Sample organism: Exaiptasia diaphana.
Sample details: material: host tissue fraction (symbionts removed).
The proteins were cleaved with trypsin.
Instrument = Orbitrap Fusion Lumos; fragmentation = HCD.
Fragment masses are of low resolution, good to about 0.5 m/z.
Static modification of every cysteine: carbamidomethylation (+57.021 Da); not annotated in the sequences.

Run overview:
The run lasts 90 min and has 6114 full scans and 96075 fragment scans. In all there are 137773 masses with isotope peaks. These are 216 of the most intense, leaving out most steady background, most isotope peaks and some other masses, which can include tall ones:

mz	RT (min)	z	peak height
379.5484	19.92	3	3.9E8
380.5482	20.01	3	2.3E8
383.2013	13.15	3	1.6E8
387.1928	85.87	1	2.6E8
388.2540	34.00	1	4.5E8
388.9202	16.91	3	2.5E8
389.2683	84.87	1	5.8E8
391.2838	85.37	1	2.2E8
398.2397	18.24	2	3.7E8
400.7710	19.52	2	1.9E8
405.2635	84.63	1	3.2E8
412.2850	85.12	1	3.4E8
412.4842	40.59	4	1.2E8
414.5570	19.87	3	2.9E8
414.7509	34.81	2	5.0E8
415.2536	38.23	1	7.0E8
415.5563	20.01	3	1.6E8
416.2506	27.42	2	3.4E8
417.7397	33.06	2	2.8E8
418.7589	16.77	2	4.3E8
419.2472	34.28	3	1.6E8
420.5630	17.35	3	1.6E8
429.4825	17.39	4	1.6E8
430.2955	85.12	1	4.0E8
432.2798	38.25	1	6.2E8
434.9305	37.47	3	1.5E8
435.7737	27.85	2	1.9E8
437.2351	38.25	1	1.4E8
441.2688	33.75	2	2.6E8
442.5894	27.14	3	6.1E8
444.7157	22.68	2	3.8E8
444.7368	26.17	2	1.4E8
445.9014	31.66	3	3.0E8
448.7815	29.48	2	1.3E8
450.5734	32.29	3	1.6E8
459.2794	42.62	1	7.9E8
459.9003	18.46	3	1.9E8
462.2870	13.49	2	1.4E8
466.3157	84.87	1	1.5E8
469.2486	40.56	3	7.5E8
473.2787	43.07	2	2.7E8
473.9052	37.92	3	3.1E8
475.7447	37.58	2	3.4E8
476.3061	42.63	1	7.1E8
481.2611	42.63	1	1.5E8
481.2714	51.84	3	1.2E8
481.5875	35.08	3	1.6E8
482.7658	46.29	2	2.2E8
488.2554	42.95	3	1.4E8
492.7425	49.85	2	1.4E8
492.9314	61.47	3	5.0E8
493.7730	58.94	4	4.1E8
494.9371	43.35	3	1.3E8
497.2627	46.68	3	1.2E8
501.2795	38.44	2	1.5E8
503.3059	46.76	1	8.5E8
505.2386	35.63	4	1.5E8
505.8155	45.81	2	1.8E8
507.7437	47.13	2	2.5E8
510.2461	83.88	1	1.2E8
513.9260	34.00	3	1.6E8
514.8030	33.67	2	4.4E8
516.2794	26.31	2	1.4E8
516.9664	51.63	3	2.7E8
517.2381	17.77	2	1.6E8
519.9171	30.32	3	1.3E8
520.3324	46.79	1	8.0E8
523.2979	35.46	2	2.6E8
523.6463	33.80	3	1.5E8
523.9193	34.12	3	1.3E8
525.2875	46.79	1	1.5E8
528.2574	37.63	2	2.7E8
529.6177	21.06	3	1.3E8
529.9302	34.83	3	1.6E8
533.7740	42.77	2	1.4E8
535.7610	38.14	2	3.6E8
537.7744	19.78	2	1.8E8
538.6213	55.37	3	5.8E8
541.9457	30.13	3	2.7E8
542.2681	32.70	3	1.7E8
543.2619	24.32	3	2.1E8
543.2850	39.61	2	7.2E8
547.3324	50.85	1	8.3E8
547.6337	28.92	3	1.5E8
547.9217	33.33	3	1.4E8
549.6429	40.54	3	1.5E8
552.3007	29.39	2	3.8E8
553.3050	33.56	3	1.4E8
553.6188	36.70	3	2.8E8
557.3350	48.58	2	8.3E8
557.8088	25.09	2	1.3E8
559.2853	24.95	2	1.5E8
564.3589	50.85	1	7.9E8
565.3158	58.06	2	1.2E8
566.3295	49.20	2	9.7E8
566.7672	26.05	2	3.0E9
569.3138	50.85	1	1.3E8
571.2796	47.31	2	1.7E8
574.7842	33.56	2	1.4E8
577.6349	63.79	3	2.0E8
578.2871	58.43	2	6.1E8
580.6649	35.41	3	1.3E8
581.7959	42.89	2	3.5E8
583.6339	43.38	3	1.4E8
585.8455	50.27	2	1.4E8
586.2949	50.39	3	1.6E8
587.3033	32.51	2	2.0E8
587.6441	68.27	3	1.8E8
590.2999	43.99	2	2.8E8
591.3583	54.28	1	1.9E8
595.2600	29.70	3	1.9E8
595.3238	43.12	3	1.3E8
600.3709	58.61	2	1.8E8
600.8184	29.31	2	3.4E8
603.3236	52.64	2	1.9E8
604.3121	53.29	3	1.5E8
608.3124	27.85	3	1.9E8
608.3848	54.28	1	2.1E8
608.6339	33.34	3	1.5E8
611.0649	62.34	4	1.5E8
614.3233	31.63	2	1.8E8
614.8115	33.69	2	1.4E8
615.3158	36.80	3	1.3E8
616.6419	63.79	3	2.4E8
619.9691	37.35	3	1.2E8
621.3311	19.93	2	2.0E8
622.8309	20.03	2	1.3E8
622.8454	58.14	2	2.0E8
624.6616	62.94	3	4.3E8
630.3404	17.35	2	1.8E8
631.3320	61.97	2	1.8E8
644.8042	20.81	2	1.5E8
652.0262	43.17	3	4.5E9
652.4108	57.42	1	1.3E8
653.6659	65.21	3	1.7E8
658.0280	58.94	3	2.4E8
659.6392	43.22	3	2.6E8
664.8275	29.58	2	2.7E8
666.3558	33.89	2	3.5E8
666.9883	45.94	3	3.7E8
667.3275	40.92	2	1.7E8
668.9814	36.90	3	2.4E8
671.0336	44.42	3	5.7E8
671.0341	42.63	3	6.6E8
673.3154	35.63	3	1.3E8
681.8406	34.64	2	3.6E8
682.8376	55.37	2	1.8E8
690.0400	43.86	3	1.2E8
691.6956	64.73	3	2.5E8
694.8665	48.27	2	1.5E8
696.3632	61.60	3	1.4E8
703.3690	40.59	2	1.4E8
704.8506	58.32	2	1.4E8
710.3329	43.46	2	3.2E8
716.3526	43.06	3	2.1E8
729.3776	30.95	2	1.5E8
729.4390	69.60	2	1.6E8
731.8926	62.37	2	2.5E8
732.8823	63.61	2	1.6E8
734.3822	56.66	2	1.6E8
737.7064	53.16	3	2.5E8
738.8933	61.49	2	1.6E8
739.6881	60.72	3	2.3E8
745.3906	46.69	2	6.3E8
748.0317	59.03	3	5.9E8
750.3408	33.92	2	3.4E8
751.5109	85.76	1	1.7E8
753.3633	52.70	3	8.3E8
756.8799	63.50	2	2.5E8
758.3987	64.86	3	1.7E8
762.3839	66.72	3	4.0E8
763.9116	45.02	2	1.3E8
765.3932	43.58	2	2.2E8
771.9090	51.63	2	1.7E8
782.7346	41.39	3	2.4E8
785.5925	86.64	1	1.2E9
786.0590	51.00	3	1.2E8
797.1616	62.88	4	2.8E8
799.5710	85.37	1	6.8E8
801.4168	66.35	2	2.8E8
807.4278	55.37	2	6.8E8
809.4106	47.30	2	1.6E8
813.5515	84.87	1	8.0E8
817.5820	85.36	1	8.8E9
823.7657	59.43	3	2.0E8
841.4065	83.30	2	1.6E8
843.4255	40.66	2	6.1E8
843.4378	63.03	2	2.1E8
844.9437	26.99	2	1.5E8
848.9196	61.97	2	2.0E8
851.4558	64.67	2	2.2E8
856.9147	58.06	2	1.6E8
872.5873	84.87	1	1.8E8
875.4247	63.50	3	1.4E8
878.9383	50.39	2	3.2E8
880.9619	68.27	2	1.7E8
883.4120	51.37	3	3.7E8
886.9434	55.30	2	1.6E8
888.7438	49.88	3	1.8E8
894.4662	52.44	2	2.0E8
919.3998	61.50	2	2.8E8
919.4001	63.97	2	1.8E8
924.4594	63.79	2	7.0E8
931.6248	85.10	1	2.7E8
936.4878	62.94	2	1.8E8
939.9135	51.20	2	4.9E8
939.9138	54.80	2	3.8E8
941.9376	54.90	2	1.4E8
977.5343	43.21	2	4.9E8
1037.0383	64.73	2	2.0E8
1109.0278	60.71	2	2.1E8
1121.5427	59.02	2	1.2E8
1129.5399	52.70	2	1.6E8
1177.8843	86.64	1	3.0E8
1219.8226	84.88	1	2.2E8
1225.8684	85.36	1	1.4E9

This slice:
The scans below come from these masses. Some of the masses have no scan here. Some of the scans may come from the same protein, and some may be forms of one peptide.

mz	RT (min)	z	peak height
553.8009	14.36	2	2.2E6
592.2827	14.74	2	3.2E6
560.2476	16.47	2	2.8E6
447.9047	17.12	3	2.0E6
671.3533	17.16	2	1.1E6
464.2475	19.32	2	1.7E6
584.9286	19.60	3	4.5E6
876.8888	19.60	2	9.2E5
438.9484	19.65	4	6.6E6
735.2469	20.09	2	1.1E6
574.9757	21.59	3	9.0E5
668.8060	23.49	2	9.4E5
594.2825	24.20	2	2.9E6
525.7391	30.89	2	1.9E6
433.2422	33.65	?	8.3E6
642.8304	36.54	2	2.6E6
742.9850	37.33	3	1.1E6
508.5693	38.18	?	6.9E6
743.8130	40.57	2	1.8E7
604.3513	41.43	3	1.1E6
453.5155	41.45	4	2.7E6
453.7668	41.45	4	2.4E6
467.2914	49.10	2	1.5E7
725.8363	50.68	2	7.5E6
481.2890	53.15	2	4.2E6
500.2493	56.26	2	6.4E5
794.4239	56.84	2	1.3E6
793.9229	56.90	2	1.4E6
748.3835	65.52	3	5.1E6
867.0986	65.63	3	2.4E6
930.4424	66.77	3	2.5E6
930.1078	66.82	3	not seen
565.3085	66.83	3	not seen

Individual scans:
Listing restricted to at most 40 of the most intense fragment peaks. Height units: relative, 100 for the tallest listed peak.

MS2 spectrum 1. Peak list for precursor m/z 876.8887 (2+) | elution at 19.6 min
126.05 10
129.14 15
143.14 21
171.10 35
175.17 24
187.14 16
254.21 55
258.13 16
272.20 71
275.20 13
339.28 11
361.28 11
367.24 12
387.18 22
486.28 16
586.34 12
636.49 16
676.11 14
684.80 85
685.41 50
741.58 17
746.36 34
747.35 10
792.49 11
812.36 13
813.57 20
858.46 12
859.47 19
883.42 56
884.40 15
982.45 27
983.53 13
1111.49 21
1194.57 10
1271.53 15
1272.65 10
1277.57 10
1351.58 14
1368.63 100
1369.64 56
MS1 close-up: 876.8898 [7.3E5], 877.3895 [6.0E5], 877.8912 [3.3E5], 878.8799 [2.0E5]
Peaks accounted for: 175.17 -> y1; 586.34 -> y5; 746.36 -> y6; 883.42 -> y7; 982.45 -> y8; 1111.49 -> y9; 1271.53 -> y10; 636.49 -> y10 2+; 1368.63 -> y11; 684.80 -> y11 2+; 741.58 -> y12 2+; 171.10 -> b2; 272.20 -> b3; 1351.58 -> y11-NH3; 254.21 -> b3-H2O; 367.24 -> b4-H2O; 143.14 -> a2; 747.35 -> y6 isotope; 884.40 -> y7 isotope; 983.53 -> y8 isotope; 1272.65 -> y10 isotope; 1369.64 -> y11 isotope
Candidate: AVTLPCEVHCCGGHR [very high]

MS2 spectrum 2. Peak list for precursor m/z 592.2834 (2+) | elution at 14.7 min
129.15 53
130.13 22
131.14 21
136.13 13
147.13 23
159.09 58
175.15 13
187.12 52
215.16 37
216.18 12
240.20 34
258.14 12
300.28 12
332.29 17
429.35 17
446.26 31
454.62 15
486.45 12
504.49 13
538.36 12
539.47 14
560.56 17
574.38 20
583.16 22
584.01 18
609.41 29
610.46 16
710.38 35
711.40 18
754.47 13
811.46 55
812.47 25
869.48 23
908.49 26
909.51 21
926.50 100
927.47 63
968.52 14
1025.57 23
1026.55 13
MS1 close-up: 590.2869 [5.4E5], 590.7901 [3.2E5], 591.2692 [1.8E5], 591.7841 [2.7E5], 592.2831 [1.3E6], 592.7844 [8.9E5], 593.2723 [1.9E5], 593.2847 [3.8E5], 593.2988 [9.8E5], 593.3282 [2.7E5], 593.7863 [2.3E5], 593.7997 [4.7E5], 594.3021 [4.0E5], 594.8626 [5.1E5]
Peaks accounted for: 147.13 -> y1; 332.29 -> y3; 446.26 -> y4; 609.41 -> y5; 710.38 -> y6; 811.46 -> y7; 926.50 -> y8; 1025.57 -> y9; 159.09 -> b2; 258.14 -> b3; 129.15 -> y1-H2O; 429.35 -> y4-NH3; 908.49 -> y8-H2O; 504.49 -> y9-H2O 2+; 240.20 -> b3-H2O; 583.16 -> p-H2O 2+; 136.13 -> immonium Y; 711.40 -> y6 isotope; 812.47 -> y7 isotope; 927.47 -> y8 isotope; 1026.55 -> y9 isotope
Candidate: ASVDTTYNGQK [very high]

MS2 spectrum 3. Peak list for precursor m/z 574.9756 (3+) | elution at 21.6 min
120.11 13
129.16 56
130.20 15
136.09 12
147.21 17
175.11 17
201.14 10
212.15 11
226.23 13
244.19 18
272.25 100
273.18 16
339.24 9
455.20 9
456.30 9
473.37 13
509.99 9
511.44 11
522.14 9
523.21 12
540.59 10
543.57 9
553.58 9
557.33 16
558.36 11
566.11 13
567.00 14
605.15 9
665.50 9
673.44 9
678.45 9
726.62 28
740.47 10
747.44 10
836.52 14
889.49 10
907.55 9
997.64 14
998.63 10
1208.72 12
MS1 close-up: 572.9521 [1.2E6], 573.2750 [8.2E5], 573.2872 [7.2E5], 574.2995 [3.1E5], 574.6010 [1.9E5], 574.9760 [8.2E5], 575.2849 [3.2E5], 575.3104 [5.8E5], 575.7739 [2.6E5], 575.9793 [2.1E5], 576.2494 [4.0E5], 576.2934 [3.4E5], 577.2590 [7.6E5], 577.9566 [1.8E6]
Peaks accounted for: 175.11 -> y1; 272.25 -> y2; 740.47 -> y13 2+; 244.19 -> b2; 455.20 -> b4; 665.50 -> b6; 1208.72 -> b11; 605.15 -> b11 2+; 726.62 -> b13 2+; 226.23 -> b2-H2O
Candidate: KDPNPLQSQSIKDPR [high]

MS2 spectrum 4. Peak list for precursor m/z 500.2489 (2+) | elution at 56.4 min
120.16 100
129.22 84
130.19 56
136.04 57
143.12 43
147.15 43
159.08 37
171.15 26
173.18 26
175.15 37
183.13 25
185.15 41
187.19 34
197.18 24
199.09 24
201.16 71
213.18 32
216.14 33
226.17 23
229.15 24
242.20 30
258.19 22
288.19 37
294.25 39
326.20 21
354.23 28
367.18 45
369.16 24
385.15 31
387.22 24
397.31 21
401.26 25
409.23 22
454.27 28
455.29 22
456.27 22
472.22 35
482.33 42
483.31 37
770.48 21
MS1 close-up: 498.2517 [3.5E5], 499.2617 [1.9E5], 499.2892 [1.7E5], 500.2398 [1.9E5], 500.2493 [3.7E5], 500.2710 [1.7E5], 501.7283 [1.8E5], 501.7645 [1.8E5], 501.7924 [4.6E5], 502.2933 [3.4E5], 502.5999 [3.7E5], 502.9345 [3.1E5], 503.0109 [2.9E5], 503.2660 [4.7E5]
Peaks accounted for: -
Candidate: unidentified

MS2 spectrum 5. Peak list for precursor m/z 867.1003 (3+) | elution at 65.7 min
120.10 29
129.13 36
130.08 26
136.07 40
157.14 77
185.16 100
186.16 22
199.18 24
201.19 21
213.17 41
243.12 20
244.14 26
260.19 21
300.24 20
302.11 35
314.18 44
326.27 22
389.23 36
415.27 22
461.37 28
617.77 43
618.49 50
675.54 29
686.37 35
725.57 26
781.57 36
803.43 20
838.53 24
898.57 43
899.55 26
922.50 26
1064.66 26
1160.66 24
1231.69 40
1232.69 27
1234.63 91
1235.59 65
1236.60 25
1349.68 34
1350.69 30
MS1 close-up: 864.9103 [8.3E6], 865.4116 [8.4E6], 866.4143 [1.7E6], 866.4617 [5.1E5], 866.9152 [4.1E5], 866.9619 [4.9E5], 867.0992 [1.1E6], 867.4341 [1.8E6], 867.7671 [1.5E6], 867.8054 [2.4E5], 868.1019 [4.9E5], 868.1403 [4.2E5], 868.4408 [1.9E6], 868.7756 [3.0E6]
Peaks accounted for: 686.37 -> y5; 922.50 -> y7; 1234.63 -> y10; 617.77 -> y10 2+; 1349.68 -> y11; 675.54 -> y11 2+; 781.57 -> y13 2+; 185.16 -> b2; 314.18 -> b3; 461.37 -> b4; 157.14 -> a2 or y1-H2O; 120.10 -> immonium F; 136.07 -> immonium Y; 1235.59 -> y10 isotope; 1350.69 -> y11 isotope
Candidate: AIEFYTEAIIVDPTNHVFYSNR [high]

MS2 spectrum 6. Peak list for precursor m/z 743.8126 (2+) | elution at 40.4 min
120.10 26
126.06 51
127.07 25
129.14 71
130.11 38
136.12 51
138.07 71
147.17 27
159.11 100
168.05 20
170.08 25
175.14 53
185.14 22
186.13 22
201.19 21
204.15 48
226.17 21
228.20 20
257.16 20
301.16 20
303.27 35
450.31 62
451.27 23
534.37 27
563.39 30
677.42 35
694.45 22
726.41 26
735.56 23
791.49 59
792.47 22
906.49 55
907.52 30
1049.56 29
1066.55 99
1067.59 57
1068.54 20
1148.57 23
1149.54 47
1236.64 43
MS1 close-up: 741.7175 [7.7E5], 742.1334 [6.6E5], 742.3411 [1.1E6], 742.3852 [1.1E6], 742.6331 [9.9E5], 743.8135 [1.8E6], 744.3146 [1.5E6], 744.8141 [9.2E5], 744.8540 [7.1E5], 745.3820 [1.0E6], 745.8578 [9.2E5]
Peaks accounted for: 175.14 -> y1; 303.27 -> y2; 450.31 -> y3; 563.39 -> y4; 677.42 -> y5; 791.49 -> y6; 906.49 -> y7; 1066.55 -> y8; 1049.56 -> y8-NH3; 257.16 -> b2-NH3; 120.10 -> immonium F; 451.27 -> y3 isotope; 792.47 -> y6 isotope; 907.52 -> y7 isotope; 1067.59 -> y8 isotope
Candidate: WSM[+15.9949]CDNNLFQR [very high]

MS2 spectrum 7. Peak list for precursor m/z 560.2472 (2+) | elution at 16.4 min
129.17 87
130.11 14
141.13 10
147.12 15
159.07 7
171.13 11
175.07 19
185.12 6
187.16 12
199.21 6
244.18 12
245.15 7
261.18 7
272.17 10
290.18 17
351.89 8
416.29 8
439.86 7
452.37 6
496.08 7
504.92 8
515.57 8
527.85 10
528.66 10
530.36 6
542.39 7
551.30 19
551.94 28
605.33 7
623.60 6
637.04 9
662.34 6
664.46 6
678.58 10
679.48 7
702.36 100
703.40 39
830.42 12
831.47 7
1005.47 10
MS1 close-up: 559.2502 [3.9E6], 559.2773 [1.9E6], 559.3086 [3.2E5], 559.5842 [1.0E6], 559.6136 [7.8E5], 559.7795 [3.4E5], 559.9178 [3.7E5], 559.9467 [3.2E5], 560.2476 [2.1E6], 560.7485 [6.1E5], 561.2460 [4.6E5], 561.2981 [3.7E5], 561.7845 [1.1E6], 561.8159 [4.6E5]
Peaks accounted for: 175.07 -> y1; 605.33 -> y4; 702.36 -> y5; 351.89 -> y5 2+; 272.17 -> y2-H2O or b2-H2O; 290.18 -> y2 or b2; 830.42 -> y6 or b6; 551.30 -> p-H2O 2+; 159.07 -> immonium W; 703.40 -> y5 isotope
Candidate: ECKPWEDR [very high]

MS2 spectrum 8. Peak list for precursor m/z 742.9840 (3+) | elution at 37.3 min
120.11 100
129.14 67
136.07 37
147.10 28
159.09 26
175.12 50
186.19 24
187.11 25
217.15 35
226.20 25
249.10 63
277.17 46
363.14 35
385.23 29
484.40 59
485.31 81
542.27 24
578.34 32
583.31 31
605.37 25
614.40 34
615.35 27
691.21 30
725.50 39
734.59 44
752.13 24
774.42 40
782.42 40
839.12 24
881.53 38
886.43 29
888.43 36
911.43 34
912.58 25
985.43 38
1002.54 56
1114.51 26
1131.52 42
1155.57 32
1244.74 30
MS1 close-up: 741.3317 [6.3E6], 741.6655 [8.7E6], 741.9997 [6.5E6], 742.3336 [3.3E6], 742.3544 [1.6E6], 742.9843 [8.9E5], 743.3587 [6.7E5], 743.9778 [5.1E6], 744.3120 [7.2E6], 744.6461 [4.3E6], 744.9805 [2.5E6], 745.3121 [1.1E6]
Peaks accounted for: 147.10 -> y1; 583.31 -> y5; 782.42 -> y7; 911.43 -> y8; 1155.57 -> y10; 578.34 -> y10 2+; 542.27 -> b4; 129.14 -> y1-H2O; 752.13 -> b6-NH3; 385.23 -> a3 or b6 2+; 120.11 -> immonium F; 136.07 -> immonium Y; 912.58 -> y8 isotope
Candidate: DCHENLSAGSPFEAQGEYSK isolated at M+1 [high]

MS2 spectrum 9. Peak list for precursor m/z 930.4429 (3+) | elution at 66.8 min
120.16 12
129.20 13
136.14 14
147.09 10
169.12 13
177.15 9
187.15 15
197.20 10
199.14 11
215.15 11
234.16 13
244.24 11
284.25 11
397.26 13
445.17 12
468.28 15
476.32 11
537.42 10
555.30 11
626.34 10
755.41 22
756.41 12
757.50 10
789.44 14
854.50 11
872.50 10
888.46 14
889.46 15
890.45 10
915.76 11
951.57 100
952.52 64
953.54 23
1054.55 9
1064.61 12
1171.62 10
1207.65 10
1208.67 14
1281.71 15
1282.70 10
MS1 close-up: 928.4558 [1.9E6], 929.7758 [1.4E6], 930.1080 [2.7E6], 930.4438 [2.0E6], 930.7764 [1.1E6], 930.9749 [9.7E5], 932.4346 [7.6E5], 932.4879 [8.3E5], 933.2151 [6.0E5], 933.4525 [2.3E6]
Peaks accounted for: 147.09 -> y1; 234.16 -> y2; 397.26 -> y3; 199.14 -> y3 2+; 468.28 -> y4; 755.41 -> y7; 854.50 -> y8; 951.57 -> y9; 476.32 -> y9 2+; 1064.61 -> y10; 1281.71 -> y12; 215.15 -> b2; 626.34 -> b5; 789.44 -> b6; 888.46 -> b7; 129.20 -> y1-H2O; 1207.65 -> y11-NH3; 197.20 -> b2-H2O; 445.17 -> b4-H2O; 1171.62 -> b10-H2O; 187.15 -> a2; 136.14 -> immonium Y; 756.41 -> y7 isotope; 952.52 -> y9 isotope; 1282.70 -> y12 isotope
Candidate: DVTM[+15.9949]YYVTTVTSEGCIPVSSIAYSK isolated at M+2 [very high]

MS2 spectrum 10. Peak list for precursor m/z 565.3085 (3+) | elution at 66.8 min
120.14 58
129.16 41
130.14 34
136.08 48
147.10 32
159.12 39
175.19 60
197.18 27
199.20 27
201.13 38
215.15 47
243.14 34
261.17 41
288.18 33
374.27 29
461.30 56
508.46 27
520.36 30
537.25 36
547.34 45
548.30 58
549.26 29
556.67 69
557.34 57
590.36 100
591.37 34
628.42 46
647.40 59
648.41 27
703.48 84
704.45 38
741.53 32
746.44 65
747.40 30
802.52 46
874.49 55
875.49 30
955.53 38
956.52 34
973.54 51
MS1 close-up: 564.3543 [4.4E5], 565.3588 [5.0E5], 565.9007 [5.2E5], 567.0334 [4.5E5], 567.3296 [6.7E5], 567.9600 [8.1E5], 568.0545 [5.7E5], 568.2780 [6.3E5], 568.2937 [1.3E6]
Peaks accounted for: 147.10 -> y1; 261.17 -> y3; 374.27 -> y4; 461.30 -> y5; 590.36 -> y6; 703.48 -> y7; 802.52 -> y8; 243.14 -> b2; 129.16 -> y1-H2O; 548.30 -> b5-H2O; 215.15 -> a2; 591.37 -> y6 isotope; 704.45 -> y7 isotope
Candidate: ELADHVVQVIESLGGK [very high]

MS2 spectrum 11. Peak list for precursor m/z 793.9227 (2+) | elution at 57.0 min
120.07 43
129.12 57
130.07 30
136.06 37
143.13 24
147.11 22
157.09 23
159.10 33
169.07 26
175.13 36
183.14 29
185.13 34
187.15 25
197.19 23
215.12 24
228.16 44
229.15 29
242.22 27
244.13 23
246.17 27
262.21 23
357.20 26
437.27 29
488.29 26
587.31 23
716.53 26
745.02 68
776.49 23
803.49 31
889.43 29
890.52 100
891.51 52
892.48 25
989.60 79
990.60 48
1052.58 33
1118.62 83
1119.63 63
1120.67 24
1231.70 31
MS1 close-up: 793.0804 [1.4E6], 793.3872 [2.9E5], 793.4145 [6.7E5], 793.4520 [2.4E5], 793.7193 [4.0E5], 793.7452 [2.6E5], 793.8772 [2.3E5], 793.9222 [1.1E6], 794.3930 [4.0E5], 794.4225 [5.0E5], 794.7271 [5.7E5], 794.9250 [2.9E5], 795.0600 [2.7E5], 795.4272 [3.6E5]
Peaks accounted for: 175.13 -> y1; 246.17 -> y2; 488.29 -> y4; 587.31 -> y5; 716.53 -> y6; 803.49 -> y7; 890.52 -> y8; 989.60 -> y9; 1118.62 -> y10; 1231.70 -> y11; 129.12 -> b2; 242.22 -> b3; 157.09 -> y1-H2O; 228.16 -> y2-H2O; 357.20 -> y3-H2O; 891.51 -> y8 isotope; 990.60 -> y9 isotope; 1119.63 -> y10 isotope
Candidate: GALNLEVSSEVLEAR [very high]

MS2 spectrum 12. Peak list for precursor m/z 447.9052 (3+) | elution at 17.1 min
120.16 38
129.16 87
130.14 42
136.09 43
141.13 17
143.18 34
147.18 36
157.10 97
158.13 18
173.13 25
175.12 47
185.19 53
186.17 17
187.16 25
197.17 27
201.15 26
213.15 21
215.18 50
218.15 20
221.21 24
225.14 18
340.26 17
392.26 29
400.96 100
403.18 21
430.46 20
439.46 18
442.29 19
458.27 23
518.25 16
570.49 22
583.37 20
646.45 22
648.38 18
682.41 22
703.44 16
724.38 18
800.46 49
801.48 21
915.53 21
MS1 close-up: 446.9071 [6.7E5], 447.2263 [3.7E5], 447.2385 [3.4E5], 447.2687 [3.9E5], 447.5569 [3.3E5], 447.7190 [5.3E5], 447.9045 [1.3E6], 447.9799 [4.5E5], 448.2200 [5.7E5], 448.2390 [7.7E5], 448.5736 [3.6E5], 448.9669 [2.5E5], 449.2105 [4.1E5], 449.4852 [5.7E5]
Peaks accounted for: 147.18 -> y1; 218.15 -> y2; 703.44 -> y6; 800.46 -> y7; 400.96 -> y7 2+; 915.53 -> y8; 185.19 -> b2; 129.16 -> y1-H2O; 201.15 -> y2-NH3; 570.49 -> y10-H2O 2+; 157.10 -> a2; 458.27 -> y8 2+ or y4-NH3; 442.29 -> p-H2O 3+; 801.48 -> y7 isotope
Candidate: ALEIDPNNKEAK [high]

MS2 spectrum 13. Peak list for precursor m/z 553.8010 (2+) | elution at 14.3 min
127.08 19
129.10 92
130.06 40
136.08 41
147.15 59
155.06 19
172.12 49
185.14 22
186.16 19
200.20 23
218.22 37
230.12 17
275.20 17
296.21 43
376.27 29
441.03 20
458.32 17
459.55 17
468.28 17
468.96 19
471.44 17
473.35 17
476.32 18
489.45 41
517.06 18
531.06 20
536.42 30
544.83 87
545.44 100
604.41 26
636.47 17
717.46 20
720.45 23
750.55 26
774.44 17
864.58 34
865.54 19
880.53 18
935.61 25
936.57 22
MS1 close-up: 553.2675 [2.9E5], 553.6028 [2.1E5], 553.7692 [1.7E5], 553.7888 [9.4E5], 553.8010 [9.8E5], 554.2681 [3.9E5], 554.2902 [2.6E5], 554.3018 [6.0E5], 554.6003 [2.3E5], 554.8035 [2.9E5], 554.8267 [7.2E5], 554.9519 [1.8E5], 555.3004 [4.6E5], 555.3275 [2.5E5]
Peaks accounted for: 147.15 -> y1; 275.20 -> y2; 376.27 -> y3; 489.45 -> y4; 636.47 -> y5; 750.55 -> y6; 864.58 -> y7; 935.61 -> y8; 468.28 -> y8 2+; 172.12 -> b2; 129.10 -> y1-H2O; 471.44 -> y4-H2O; 155.06 -> b2-NH3; 544.83 -> p-H2O 2+; 865.54 -> y7 isotope
Candidate: GNANNFLTKK [very high]

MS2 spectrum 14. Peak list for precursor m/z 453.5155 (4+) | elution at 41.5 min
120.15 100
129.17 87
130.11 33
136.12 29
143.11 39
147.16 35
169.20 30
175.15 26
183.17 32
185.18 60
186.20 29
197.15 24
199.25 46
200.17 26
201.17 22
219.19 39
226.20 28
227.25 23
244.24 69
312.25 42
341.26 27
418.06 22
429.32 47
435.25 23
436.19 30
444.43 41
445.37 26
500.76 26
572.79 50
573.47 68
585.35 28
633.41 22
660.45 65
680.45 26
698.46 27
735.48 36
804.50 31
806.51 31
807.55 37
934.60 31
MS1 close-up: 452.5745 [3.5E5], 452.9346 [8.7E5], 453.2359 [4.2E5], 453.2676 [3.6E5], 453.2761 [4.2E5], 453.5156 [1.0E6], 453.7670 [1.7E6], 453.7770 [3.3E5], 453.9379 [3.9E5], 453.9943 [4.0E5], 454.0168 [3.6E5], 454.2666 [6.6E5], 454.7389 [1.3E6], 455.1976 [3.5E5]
Peaks accounted for: 147.16 -> y1; 244.24 -> y2; 429.32 -> y4; 804.50 -> y7; 500.76 -> y9 2+; 341.26 -> b3; 698.46 -> b6; 129.17 -> y1-H2O; 226.20 -> y2-H2O; 680.45 -> b6-H2O; 199.25 -> a2; 120.15 -> immonium F
Candidate: IINKDNIPVDFLGKPK [very high]

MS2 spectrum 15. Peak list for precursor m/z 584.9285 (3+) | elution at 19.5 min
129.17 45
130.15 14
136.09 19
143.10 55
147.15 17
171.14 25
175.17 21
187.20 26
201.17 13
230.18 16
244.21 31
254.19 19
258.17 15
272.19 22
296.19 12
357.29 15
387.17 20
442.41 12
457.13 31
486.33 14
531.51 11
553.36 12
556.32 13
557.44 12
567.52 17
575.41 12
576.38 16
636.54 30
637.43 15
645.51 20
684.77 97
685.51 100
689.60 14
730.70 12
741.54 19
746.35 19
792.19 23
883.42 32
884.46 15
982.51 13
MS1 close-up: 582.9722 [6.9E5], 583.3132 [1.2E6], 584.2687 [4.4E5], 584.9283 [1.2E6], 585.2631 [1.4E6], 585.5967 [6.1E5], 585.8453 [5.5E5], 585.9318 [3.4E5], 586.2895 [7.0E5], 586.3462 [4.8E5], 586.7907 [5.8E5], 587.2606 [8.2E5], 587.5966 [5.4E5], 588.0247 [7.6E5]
The same neutral mass as scan 1, at another charge and at about the same time. Recurring here: that scan's b3, y1, y6, y7, y8, y10 2+, y11 2+ and y12 2+.
Peaks accounted for: 175.17 -> y1; 746.35 -> y6; 883.42 -> y7; 442.41 -> y7 2+; 982.51 -> y8; 556.32 -> y9 2+; 636.54 -> y10 2+; 684.77 -> y11 2+; 457.13 -> y11 3+; 741.54 -> y12 2+; 792.19 -> y13 2+; 171.14 -> b2; 272.19 -> b3; 254.19 -> b3-H2O; 575.41 -> b10-H2O 2+; 143.10 -> a2; 244.21 -> a3; 357.29 -> a4; 884.46 -> y7 isotope
Candidate: AVTLPCEVHCCGGHR [very high]

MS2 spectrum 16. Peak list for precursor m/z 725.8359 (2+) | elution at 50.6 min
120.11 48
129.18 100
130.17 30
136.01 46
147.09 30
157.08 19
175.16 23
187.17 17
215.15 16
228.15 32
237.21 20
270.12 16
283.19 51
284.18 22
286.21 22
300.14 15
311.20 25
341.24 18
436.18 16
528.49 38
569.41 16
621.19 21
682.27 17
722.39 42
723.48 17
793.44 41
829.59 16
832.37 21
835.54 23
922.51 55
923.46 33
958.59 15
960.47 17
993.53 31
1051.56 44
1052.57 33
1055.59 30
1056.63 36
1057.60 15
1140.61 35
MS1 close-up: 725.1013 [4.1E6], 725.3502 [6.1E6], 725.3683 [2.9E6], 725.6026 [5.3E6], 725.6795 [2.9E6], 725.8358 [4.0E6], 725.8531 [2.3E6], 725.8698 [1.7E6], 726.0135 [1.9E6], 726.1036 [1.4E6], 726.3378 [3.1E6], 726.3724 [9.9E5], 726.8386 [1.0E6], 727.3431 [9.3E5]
Peaks accounted for: 147.09 -> y1; 436.18 -> y3; 621.19 -> y5; 722.39 -> y6; 793.44 -> y7; 993.53 -> y9; 1140.61 -> y10; 311.20 -> b2; 129.18 -> y1-H2O; 283.19 -> a2; 136.01 -> immonium Y; 723.48 -> y6 isotope
Candidate: FYFSLATGQCEK [very high]

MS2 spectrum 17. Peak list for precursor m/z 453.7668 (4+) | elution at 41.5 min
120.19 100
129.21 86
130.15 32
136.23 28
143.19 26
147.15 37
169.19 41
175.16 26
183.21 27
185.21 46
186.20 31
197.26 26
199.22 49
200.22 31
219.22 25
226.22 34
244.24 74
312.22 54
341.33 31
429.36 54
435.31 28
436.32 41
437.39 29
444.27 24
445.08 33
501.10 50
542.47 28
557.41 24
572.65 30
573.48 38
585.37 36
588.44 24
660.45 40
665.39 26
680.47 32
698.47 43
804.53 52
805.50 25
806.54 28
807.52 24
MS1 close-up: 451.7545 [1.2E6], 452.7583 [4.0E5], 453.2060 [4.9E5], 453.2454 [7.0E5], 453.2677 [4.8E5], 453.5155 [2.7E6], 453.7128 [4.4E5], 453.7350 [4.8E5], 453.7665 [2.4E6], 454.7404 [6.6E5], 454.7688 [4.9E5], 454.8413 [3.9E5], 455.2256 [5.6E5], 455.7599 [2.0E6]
Peaks accounted for: 147.15 -> y1; 244.24 -> y2; 429.36 -> y4; 542.47 -> y5; 804.53 -> y7; 501.10 -> y9 2+; 557.41 -> y10 2+; 341.33 -> b3; 698.47 -> b6; 129.21 -> y1-H2O; 226.22 -> y2-H2O; 680.47 -> b6-H2O; 199.22 -> a2; 120.19 -> immonium F; 805.50 -> y7 isotope
Candidate: IINKDNIPVDFLGKPK isolated at M+1 [very high]

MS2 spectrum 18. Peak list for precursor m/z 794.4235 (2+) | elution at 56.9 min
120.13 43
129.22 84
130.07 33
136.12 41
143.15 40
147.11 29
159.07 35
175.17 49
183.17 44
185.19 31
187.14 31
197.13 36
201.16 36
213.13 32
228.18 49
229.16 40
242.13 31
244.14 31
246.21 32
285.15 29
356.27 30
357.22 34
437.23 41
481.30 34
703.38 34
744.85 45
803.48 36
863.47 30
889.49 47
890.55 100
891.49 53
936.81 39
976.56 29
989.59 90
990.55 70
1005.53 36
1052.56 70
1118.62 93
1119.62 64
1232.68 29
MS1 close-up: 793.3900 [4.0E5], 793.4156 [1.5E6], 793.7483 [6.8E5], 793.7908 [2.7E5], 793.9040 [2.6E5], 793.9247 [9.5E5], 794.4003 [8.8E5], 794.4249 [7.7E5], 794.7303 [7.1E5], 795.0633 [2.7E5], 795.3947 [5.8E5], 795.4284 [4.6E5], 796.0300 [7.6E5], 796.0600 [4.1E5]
Peaks accounted for: 175.17 -> y1; 246.21 -> y2; 803.48 -> y7; 890.55 -> y8; 989.59 -> y9; 1118.62 -> y10; 129.22 -> b2; 242.13 -> b3; 356.27 -> b4; 228.18 -> y2-H2O; 891.49 -> y8 isotope; 990.55 -> y9 isotope; 1119.62 -> y10 isotope
Candidate: GALNLEVSSEVLEAR isolated at M+1 [very high]

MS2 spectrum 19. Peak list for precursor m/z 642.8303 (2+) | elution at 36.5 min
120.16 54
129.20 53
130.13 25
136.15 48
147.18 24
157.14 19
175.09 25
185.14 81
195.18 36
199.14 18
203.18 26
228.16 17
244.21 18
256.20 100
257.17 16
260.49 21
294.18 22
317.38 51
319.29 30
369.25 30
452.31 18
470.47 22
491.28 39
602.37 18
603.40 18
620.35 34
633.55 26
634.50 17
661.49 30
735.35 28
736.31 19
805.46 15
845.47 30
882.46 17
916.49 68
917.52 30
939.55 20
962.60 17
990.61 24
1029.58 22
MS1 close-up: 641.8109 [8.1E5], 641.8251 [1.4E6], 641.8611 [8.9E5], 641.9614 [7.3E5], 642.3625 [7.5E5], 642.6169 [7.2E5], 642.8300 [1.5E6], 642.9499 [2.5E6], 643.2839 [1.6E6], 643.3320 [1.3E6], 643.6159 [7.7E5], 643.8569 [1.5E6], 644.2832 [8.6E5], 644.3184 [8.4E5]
Peaks accounted for: 147.18 -> y1; 603.40 -> y5; 845.47 -> y7; 916.49 -> y8; 1029.58 -> y9; 185.14 -> b2; 256.20 -> b3; 369.25 -> b4; 129.20 -> y1-H2O; 157.14 -> a2; 228.16 -> a3; 882.46 -> a9; 917.52 -> y8 isotope
Candidate: [+42.0106]-AAAIANQNNDLK [very high]

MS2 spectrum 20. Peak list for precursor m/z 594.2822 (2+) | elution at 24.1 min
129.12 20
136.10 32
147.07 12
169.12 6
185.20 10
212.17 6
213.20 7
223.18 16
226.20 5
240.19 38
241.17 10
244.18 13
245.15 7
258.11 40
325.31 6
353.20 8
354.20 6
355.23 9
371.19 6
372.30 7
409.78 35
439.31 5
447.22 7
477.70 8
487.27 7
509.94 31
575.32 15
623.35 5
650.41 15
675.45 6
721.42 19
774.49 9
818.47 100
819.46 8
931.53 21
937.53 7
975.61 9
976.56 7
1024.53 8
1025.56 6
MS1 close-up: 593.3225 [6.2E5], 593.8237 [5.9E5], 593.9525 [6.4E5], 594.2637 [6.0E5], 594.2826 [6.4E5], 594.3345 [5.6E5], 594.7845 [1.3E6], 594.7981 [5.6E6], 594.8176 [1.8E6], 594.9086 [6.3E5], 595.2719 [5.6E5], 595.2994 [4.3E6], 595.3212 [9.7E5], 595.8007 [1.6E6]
Peaks accounted for: 147.07 -> y1; 439.31 -> y3; 509.94 -> y4; 623.35 -> y5; 937.53 -> y8; 129.12 -> y1-H2O; 258.11 -> y2-H2O; 223.18 -> a2; 650.41 -> a6; 721.42 -> a7
Candidate: YSDAQLAYEK [high]

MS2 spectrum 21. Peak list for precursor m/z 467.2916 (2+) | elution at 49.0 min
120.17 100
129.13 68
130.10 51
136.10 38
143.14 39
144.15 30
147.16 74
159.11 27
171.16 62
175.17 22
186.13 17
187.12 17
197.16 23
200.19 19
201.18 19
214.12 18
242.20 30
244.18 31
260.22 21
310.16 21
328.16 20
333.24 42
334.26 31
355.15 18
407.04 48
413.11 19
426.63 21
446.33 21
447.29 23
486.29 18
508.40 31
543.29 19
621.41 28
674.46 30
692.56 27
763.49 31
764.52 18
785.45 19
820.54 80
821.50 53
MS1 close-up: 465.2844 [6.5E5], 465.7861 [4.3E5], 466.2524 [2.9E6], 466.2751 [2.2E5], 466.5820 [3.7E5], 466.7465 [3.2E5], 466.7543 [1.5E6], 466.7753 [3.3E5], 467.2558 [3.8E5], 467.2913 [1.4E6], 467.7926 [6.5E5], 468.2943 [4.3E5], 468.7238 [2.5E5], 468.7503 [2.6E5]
Peaks accounted for: 147.16 -> y1; 260.22 -> y2; 508.40 -> y4; 621.41 -> y5; 692.56 -> y6; 763.49 -> y7; 820.54 -> y8; 171.16 -> b2; 242.20 -> b3; 674.46 -> b7; 129.13 -> y1-H2O; 143.14 -> a2; 214.12 -> a3; 120.17 -> immonium F; 764.52 -> y7 isotope; 821.50 -> y8 isotope
Candidate: LGAALTFLK [very high]

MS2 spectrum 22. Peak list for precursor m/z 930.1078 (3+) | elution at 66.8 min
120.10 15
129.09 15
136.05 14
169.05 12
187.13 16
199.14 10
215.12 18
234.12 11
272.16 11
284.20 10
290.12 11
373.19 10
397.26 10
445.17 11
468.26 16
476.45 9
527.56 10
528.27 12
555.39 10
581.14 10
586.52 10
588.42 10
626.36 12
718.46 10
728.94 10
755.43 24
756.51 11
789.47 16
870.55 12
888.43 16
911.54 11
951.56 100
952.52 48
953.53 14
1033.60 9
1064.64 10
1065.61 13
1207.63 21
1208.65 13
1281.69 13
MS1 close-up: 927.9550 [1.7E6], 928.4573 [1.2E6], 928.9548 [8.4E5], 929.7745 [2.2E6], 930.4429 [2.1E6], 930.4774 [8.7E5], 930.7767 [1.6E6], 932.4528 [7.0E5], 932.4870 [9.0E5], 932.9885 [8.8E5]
Peaks accounted for: 234.12 -> y2; 397.26 -> y3; 199.14 -> y3 2+; 468.26 -> y4; 755.43 -> y7; 951.56 -> y9; 476.45 -> y9 2+; 1064.64 -> y10; 1281.69 -> y12; 215.12 -> b2; 626.36 -> b5; 789.47 -> b6; 888.43 -> b7; 129.09 -> y1-H2O; 1207.63 -> y11-NH3; 445.17 -> b4-H2O; 187.13 -> a2; 136.05 -> immonium Y; 756.51 -> y7 isotope; 952.52 -> y9 isotope; 1208.65 -> y11-NH3 isotope
Candidate: DVTM[+15.9949]YYVTTVTSEGCIPVSSIAYSK isolated at M+1 [very high]

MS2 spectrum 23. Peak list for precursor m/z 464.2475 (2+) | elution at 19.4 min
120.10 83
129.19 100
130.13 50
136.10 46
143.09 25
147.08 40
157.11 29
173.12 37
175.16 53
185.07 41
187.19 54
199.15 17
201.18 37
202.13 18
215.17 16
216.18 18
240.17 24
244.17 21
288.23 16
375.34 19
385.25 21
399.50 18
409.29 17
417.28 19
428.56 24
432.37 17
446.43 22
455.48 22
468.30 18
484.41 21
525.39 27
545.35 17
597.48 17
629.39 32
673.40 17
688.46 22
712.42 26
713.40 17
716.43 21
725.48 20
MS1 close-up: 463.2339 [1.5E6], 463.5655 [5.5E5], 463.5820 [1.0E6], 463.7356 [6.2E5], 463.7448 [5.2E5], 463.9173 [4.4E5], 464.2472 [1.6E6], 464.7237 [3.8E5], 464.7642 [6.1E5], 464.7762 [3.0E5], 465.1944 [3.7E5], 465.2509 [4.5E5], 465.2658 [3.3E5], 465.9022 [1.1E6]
Peaks accounted for: 147.08 -> y1; 484.41 -> y4; 597.48 -> y5; 129.19 -> y1-H2O; 199.15 -> b2-H2O; 455.48 -> p-H2O 2+
Candidate: [+42.0106]-SSNLSHLK [low]

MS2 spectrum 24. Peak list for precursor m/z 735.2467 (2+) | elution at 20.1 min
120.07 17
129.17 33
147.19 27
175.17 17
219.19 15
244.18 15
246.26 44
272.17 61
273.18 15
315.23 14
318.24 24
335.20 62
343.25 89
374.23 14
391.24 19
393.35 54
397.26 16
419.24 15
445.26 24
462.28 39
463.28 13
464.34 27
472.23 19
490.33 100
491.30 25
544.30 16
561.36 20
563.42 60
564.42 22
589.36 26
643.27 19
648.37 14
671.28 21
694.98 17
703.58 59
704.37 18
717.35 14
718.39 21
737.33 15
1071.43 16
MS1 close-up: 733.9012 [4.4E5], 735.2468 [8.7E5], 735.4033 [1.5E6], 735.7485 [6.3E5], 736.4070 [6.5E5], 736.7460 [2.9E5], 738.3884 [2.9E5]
Peaks accounted for: 175.17 -> y1; 335.20 -> y2; 272.17 -> b2; 419.24 -> b3; 671.28 -> b5; 648.37 -> b10 2+; 318.24 -> y2-NH3; 244.18 -> a2; 391.24 -> a3; 643.27 -> a5; 120.07 -> immonium F
Candidate: [-17.0265]-QCFDHSM[+15.9949]DDCR [very high]

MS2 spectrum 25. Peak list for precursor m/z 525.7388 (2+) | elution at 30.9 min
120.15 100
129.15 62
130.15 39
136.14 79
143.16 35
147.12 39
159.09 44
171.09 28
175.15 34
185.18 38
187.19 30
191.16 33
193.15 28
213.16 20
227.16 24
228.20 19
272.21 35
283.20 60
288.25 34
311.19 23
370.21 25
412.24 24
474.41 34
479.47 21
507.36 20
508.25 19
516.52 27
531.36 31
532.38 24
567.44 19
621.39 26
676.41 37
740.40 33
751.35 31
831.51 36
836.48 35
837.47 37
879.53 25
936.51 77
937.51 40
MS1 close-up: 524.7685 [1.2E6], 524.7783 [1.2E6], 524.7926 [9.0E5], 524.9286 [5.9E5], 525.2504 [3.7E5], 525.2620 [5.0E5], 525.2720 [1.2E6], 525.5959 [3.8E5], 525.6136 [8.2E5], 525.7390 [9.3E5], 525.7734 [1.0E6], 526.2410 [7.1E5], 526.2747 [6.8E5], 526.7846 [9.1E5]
Peaks accounted for: 147.12 -> y1; 479.47 -> y5; 740.40 -> y7; 311.19 -> b2; 129.15 -> y1-H2O; 283.20 -> a2; 516.52 -> p-H2O 2+; 136.14 -> immonium Y
Candidate: FYFNAGM[+15.9949]GK [high]

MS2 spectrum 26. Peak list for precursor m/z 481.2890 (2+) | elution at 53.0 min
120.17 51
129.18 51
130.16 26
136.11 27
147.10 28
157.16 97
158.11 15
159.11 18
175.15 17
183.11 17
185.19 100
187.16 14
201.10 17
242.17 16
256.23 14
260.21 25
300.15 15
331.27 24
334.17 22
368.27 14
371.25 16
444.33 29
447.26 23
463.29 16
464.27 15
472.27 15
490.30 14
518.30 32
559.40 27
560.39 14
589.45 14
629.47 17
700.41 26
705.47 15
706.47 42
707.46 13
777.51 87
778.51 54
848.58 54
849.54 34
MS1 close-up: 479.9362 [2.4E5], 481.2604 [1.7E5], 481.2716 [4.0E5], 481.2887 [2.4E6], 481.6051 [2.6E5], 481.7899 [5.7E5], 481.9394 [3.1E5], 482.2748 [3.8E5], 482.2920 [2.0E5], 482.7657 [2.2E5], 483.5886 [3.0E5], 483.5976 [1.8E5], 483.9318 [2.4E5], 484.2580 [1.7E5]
Peaks accounted for: 147.10 -> y1; 260.21 -> y2; 331.27 -> y3; 444.33 -> y4; 559.40 -> y5; 706.47 -> y6; 777.51 -> y7; 848.58 -> y8; 185.19 -> b2; 256.23 -> b3; 518.30 -> b5; 129.18 -> y1-H2O; 242.17 -> y2-H2O; 157.16 -> a2; 490.30 -> a5; 472.27 -> p-H2O 2+; 120.17 -> immonium F; 707.46 -> y6 isotope; 778.51 -> y7 isotope; 849.54 -> y8 isotope
Candidate: LAAFDLALK [very high]

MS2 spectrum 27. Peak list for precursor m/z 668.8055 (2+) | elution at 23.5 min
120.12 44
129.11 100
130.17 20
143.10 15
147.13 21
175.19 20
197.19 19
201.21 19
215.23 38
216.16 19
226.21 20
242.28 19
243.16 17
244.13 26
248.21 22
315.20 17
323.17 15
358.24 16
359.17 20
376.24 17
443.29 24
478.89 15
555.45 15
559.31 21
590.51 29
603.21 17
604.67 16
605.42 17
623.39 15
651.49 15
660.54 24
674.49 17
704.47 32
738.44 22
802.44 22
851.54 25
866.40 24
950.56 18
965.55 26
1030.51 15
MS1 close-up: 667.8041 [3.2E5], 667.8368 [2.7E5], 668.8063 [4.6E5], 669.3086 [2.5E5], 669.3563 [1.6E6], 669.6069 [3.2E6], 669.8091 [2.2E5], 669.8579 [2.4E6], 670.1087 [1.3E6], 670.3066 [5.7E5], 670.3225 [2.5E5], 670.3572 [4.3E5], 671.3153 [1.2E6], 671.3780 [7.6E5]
Peaks accounted for: 175.19 -> y1; 623.39 -> y5; 738.44 -> y6; 866.40 -> y7; 965.55 -> y8; 604.67 -> y10 2+; 605.42 -> y5-H2O; 215.23 -> a2; 443.29 -> a4
Candidate: EIEVQDAEM[+15.9949]TR [very high]

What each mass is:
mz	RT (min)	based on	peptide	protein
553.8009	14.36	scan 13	GNANNFLTKK	BPTI/Kunitz inhibitor domain-containing protein (A0A913XHY7)
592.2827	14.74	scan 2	ASVDTTYNGQK	Uncharacterized protein (A0A913X4R9)
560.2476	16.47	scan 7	ECKPWEDR	Uncharacterized protein (A0A913X4R9)
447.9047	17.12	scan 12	ALEIDPNNKEAK	Stress-induced-phosphoprotein 1 (A0A913XTA7)
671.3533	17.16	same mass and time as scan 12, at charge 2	ALEIDPNNKEAK	Stress-induced-phosphoprotein 1 (A0A913XTA7)
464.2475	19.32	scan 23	[+42.0106]-SSNLSHLK (only a guess)	dihydroxy-acid dehydratase (A0A913Y5N8), if the peptide is right
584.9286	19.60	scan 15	AVTLPCEVHCCGGHR	Uncharacterized protein (A0A913X4R9)
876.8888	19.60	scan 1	AVTLPCEVHCCGGHR	Uncharacterized protein (A0A913X4R9)
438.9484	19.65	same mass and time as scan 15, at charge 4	AVTLPCEVHCCGGHR	Uncharacterized protein (A0A913X4R9)
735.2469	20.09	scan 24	[-17.0265]-QCFDHSM[+15.9949]DDCR	Uncharacterized protein (A0A913X4R9)
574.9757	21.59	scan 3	KDPNPLQSQSIKDPR	Stress-induced-phosphoprotein 1 (A0A913XTA7)
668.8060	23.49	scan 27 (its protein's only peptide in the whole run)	EIEVQDAEM[+15.9949]TR	Uncharacterized protein (A0A913X335) (rests on one peptide)
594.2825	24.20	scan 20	YSDAQLAYEK	Stress-induced-phosphoprotein 1 (A0A913XTA7)
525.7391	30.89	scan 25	FYFNAGM[+15.9949]GK	BPTI/Kunitz inhibitor domain-containing protein (A0A913XHY7)
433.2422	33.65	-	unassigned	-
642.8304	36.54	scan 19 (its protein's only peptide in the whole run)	[+42.0106]-AAAIANQNNDLK	Tryptophan synthase beta chain-like PALP domain-containing protein (A0A913Y490) (rests on one peptide)
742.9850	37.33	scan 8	DCHENLSAGSPFEAQGEYSK isolated at M+1	dihydroxy-acid dehydratase (A0A913Y5N8)
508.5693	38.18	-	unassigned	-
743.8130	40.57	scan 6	WSM[+15.9949]CDNNLFQR	Uncharacterized protein (A0A913X4R9)
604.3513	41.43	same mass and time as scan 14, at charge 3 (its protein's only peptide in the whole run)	IINKDNIPVDFLGKPK	Sushi, von Willebrand factor type A, EGF and pentraxin domain-containing protein 1-like (A0A913X6J3) (rests on one peptide)
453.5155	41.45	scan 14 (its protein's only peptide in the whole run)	IINKDNIPVDFLGKPK	Sushi, von Willebrand factor type A, EGF and pentraxin domain-containing protein 1-like (A0A913X6J3) (rests on one peptide)
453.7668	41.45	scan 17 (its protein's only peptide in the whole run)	IINKDNIPVDFLGKPK isolated at M+1	Sushi, von Willebrand factor type A, EGF and pentraxin domain-containing protein 1-like (A0A913X6J3) (rests on one peptide)
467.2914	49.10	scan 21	LGAALTFLK	Stress-induced-phosphoprotein 1 (A0A913XTA7)
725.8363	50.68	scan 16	FYFSLATGQCEK	a variant or close relative of BPTI/Kunitz inhibitor domain-containing protein (A0A913XHY7)
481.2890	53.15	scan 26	LAAFDLALK	Stress-induced-phosphoprotein 1 (A0A913XTA7)
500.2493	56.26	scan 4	unassigned	-
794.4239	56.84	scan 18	GALNLEVSSEVLEAR isolated at M+1	dihydroxy-acid dehydratase (A0A913Y5N8)
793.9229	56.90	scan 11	GALNLEVSSEVLEAR	dihydroxy-acid dehydratase (A0A913Y5N8)
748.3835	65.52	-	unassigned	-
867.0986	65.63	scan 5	AIEFYTEAIIVDPTNHVFYSNR	Stress-induced-phosphoprotein 1 (A0A913XTA7)
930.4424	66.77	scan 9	DVTM[+15.9949]YYVTTVTSEGCIPVSSIAYSK isolated at M+2	Mammalian ependymin-related protein 1-like (A0A913X0F6)
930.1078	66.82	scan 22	DVTM[+15.9949]YYVTTVTSEGCIPVSSIAYSK isolated at M+1	Mammalian ependymin-related protein 1-like (A0A913X0F6)
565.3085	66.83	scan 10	ELADHVVQVIESLGGK	dihydroxy-acid dehydratase (A0A913Y5N8)

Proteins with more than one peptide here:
- Scans 1, 2, 6, 7, 15 and 24: 5 peptides of Uncharacterized protein (A0A913X4R9). These scans cover residues 33-51, 55-65, 78-88 and 94-108 of its 133 residues.
- Scans 3, 5, 12, 20, 21 and 26: 6 peptides of Stress-induced-phosphoprotein 1 (A0A913XTA7). These scans cover residues 25-46, 80-88, 161-175, 415-423 and 452-473 of its 550 residues.
- Scans 8, 10, 11 and 18: 3 peptides of dihydroxy-acid dehydratase (A0A913Y5N8). These scans cover residues 68-83, 169-188 and 534-548 of its 580 residues. Scan 23 may belong here too.
- Scans 13, 16 and 25: 3 peptides of BPTI/Kunitz inhibitor domain-containing protein (A0A913XHY7) or of its close relatives.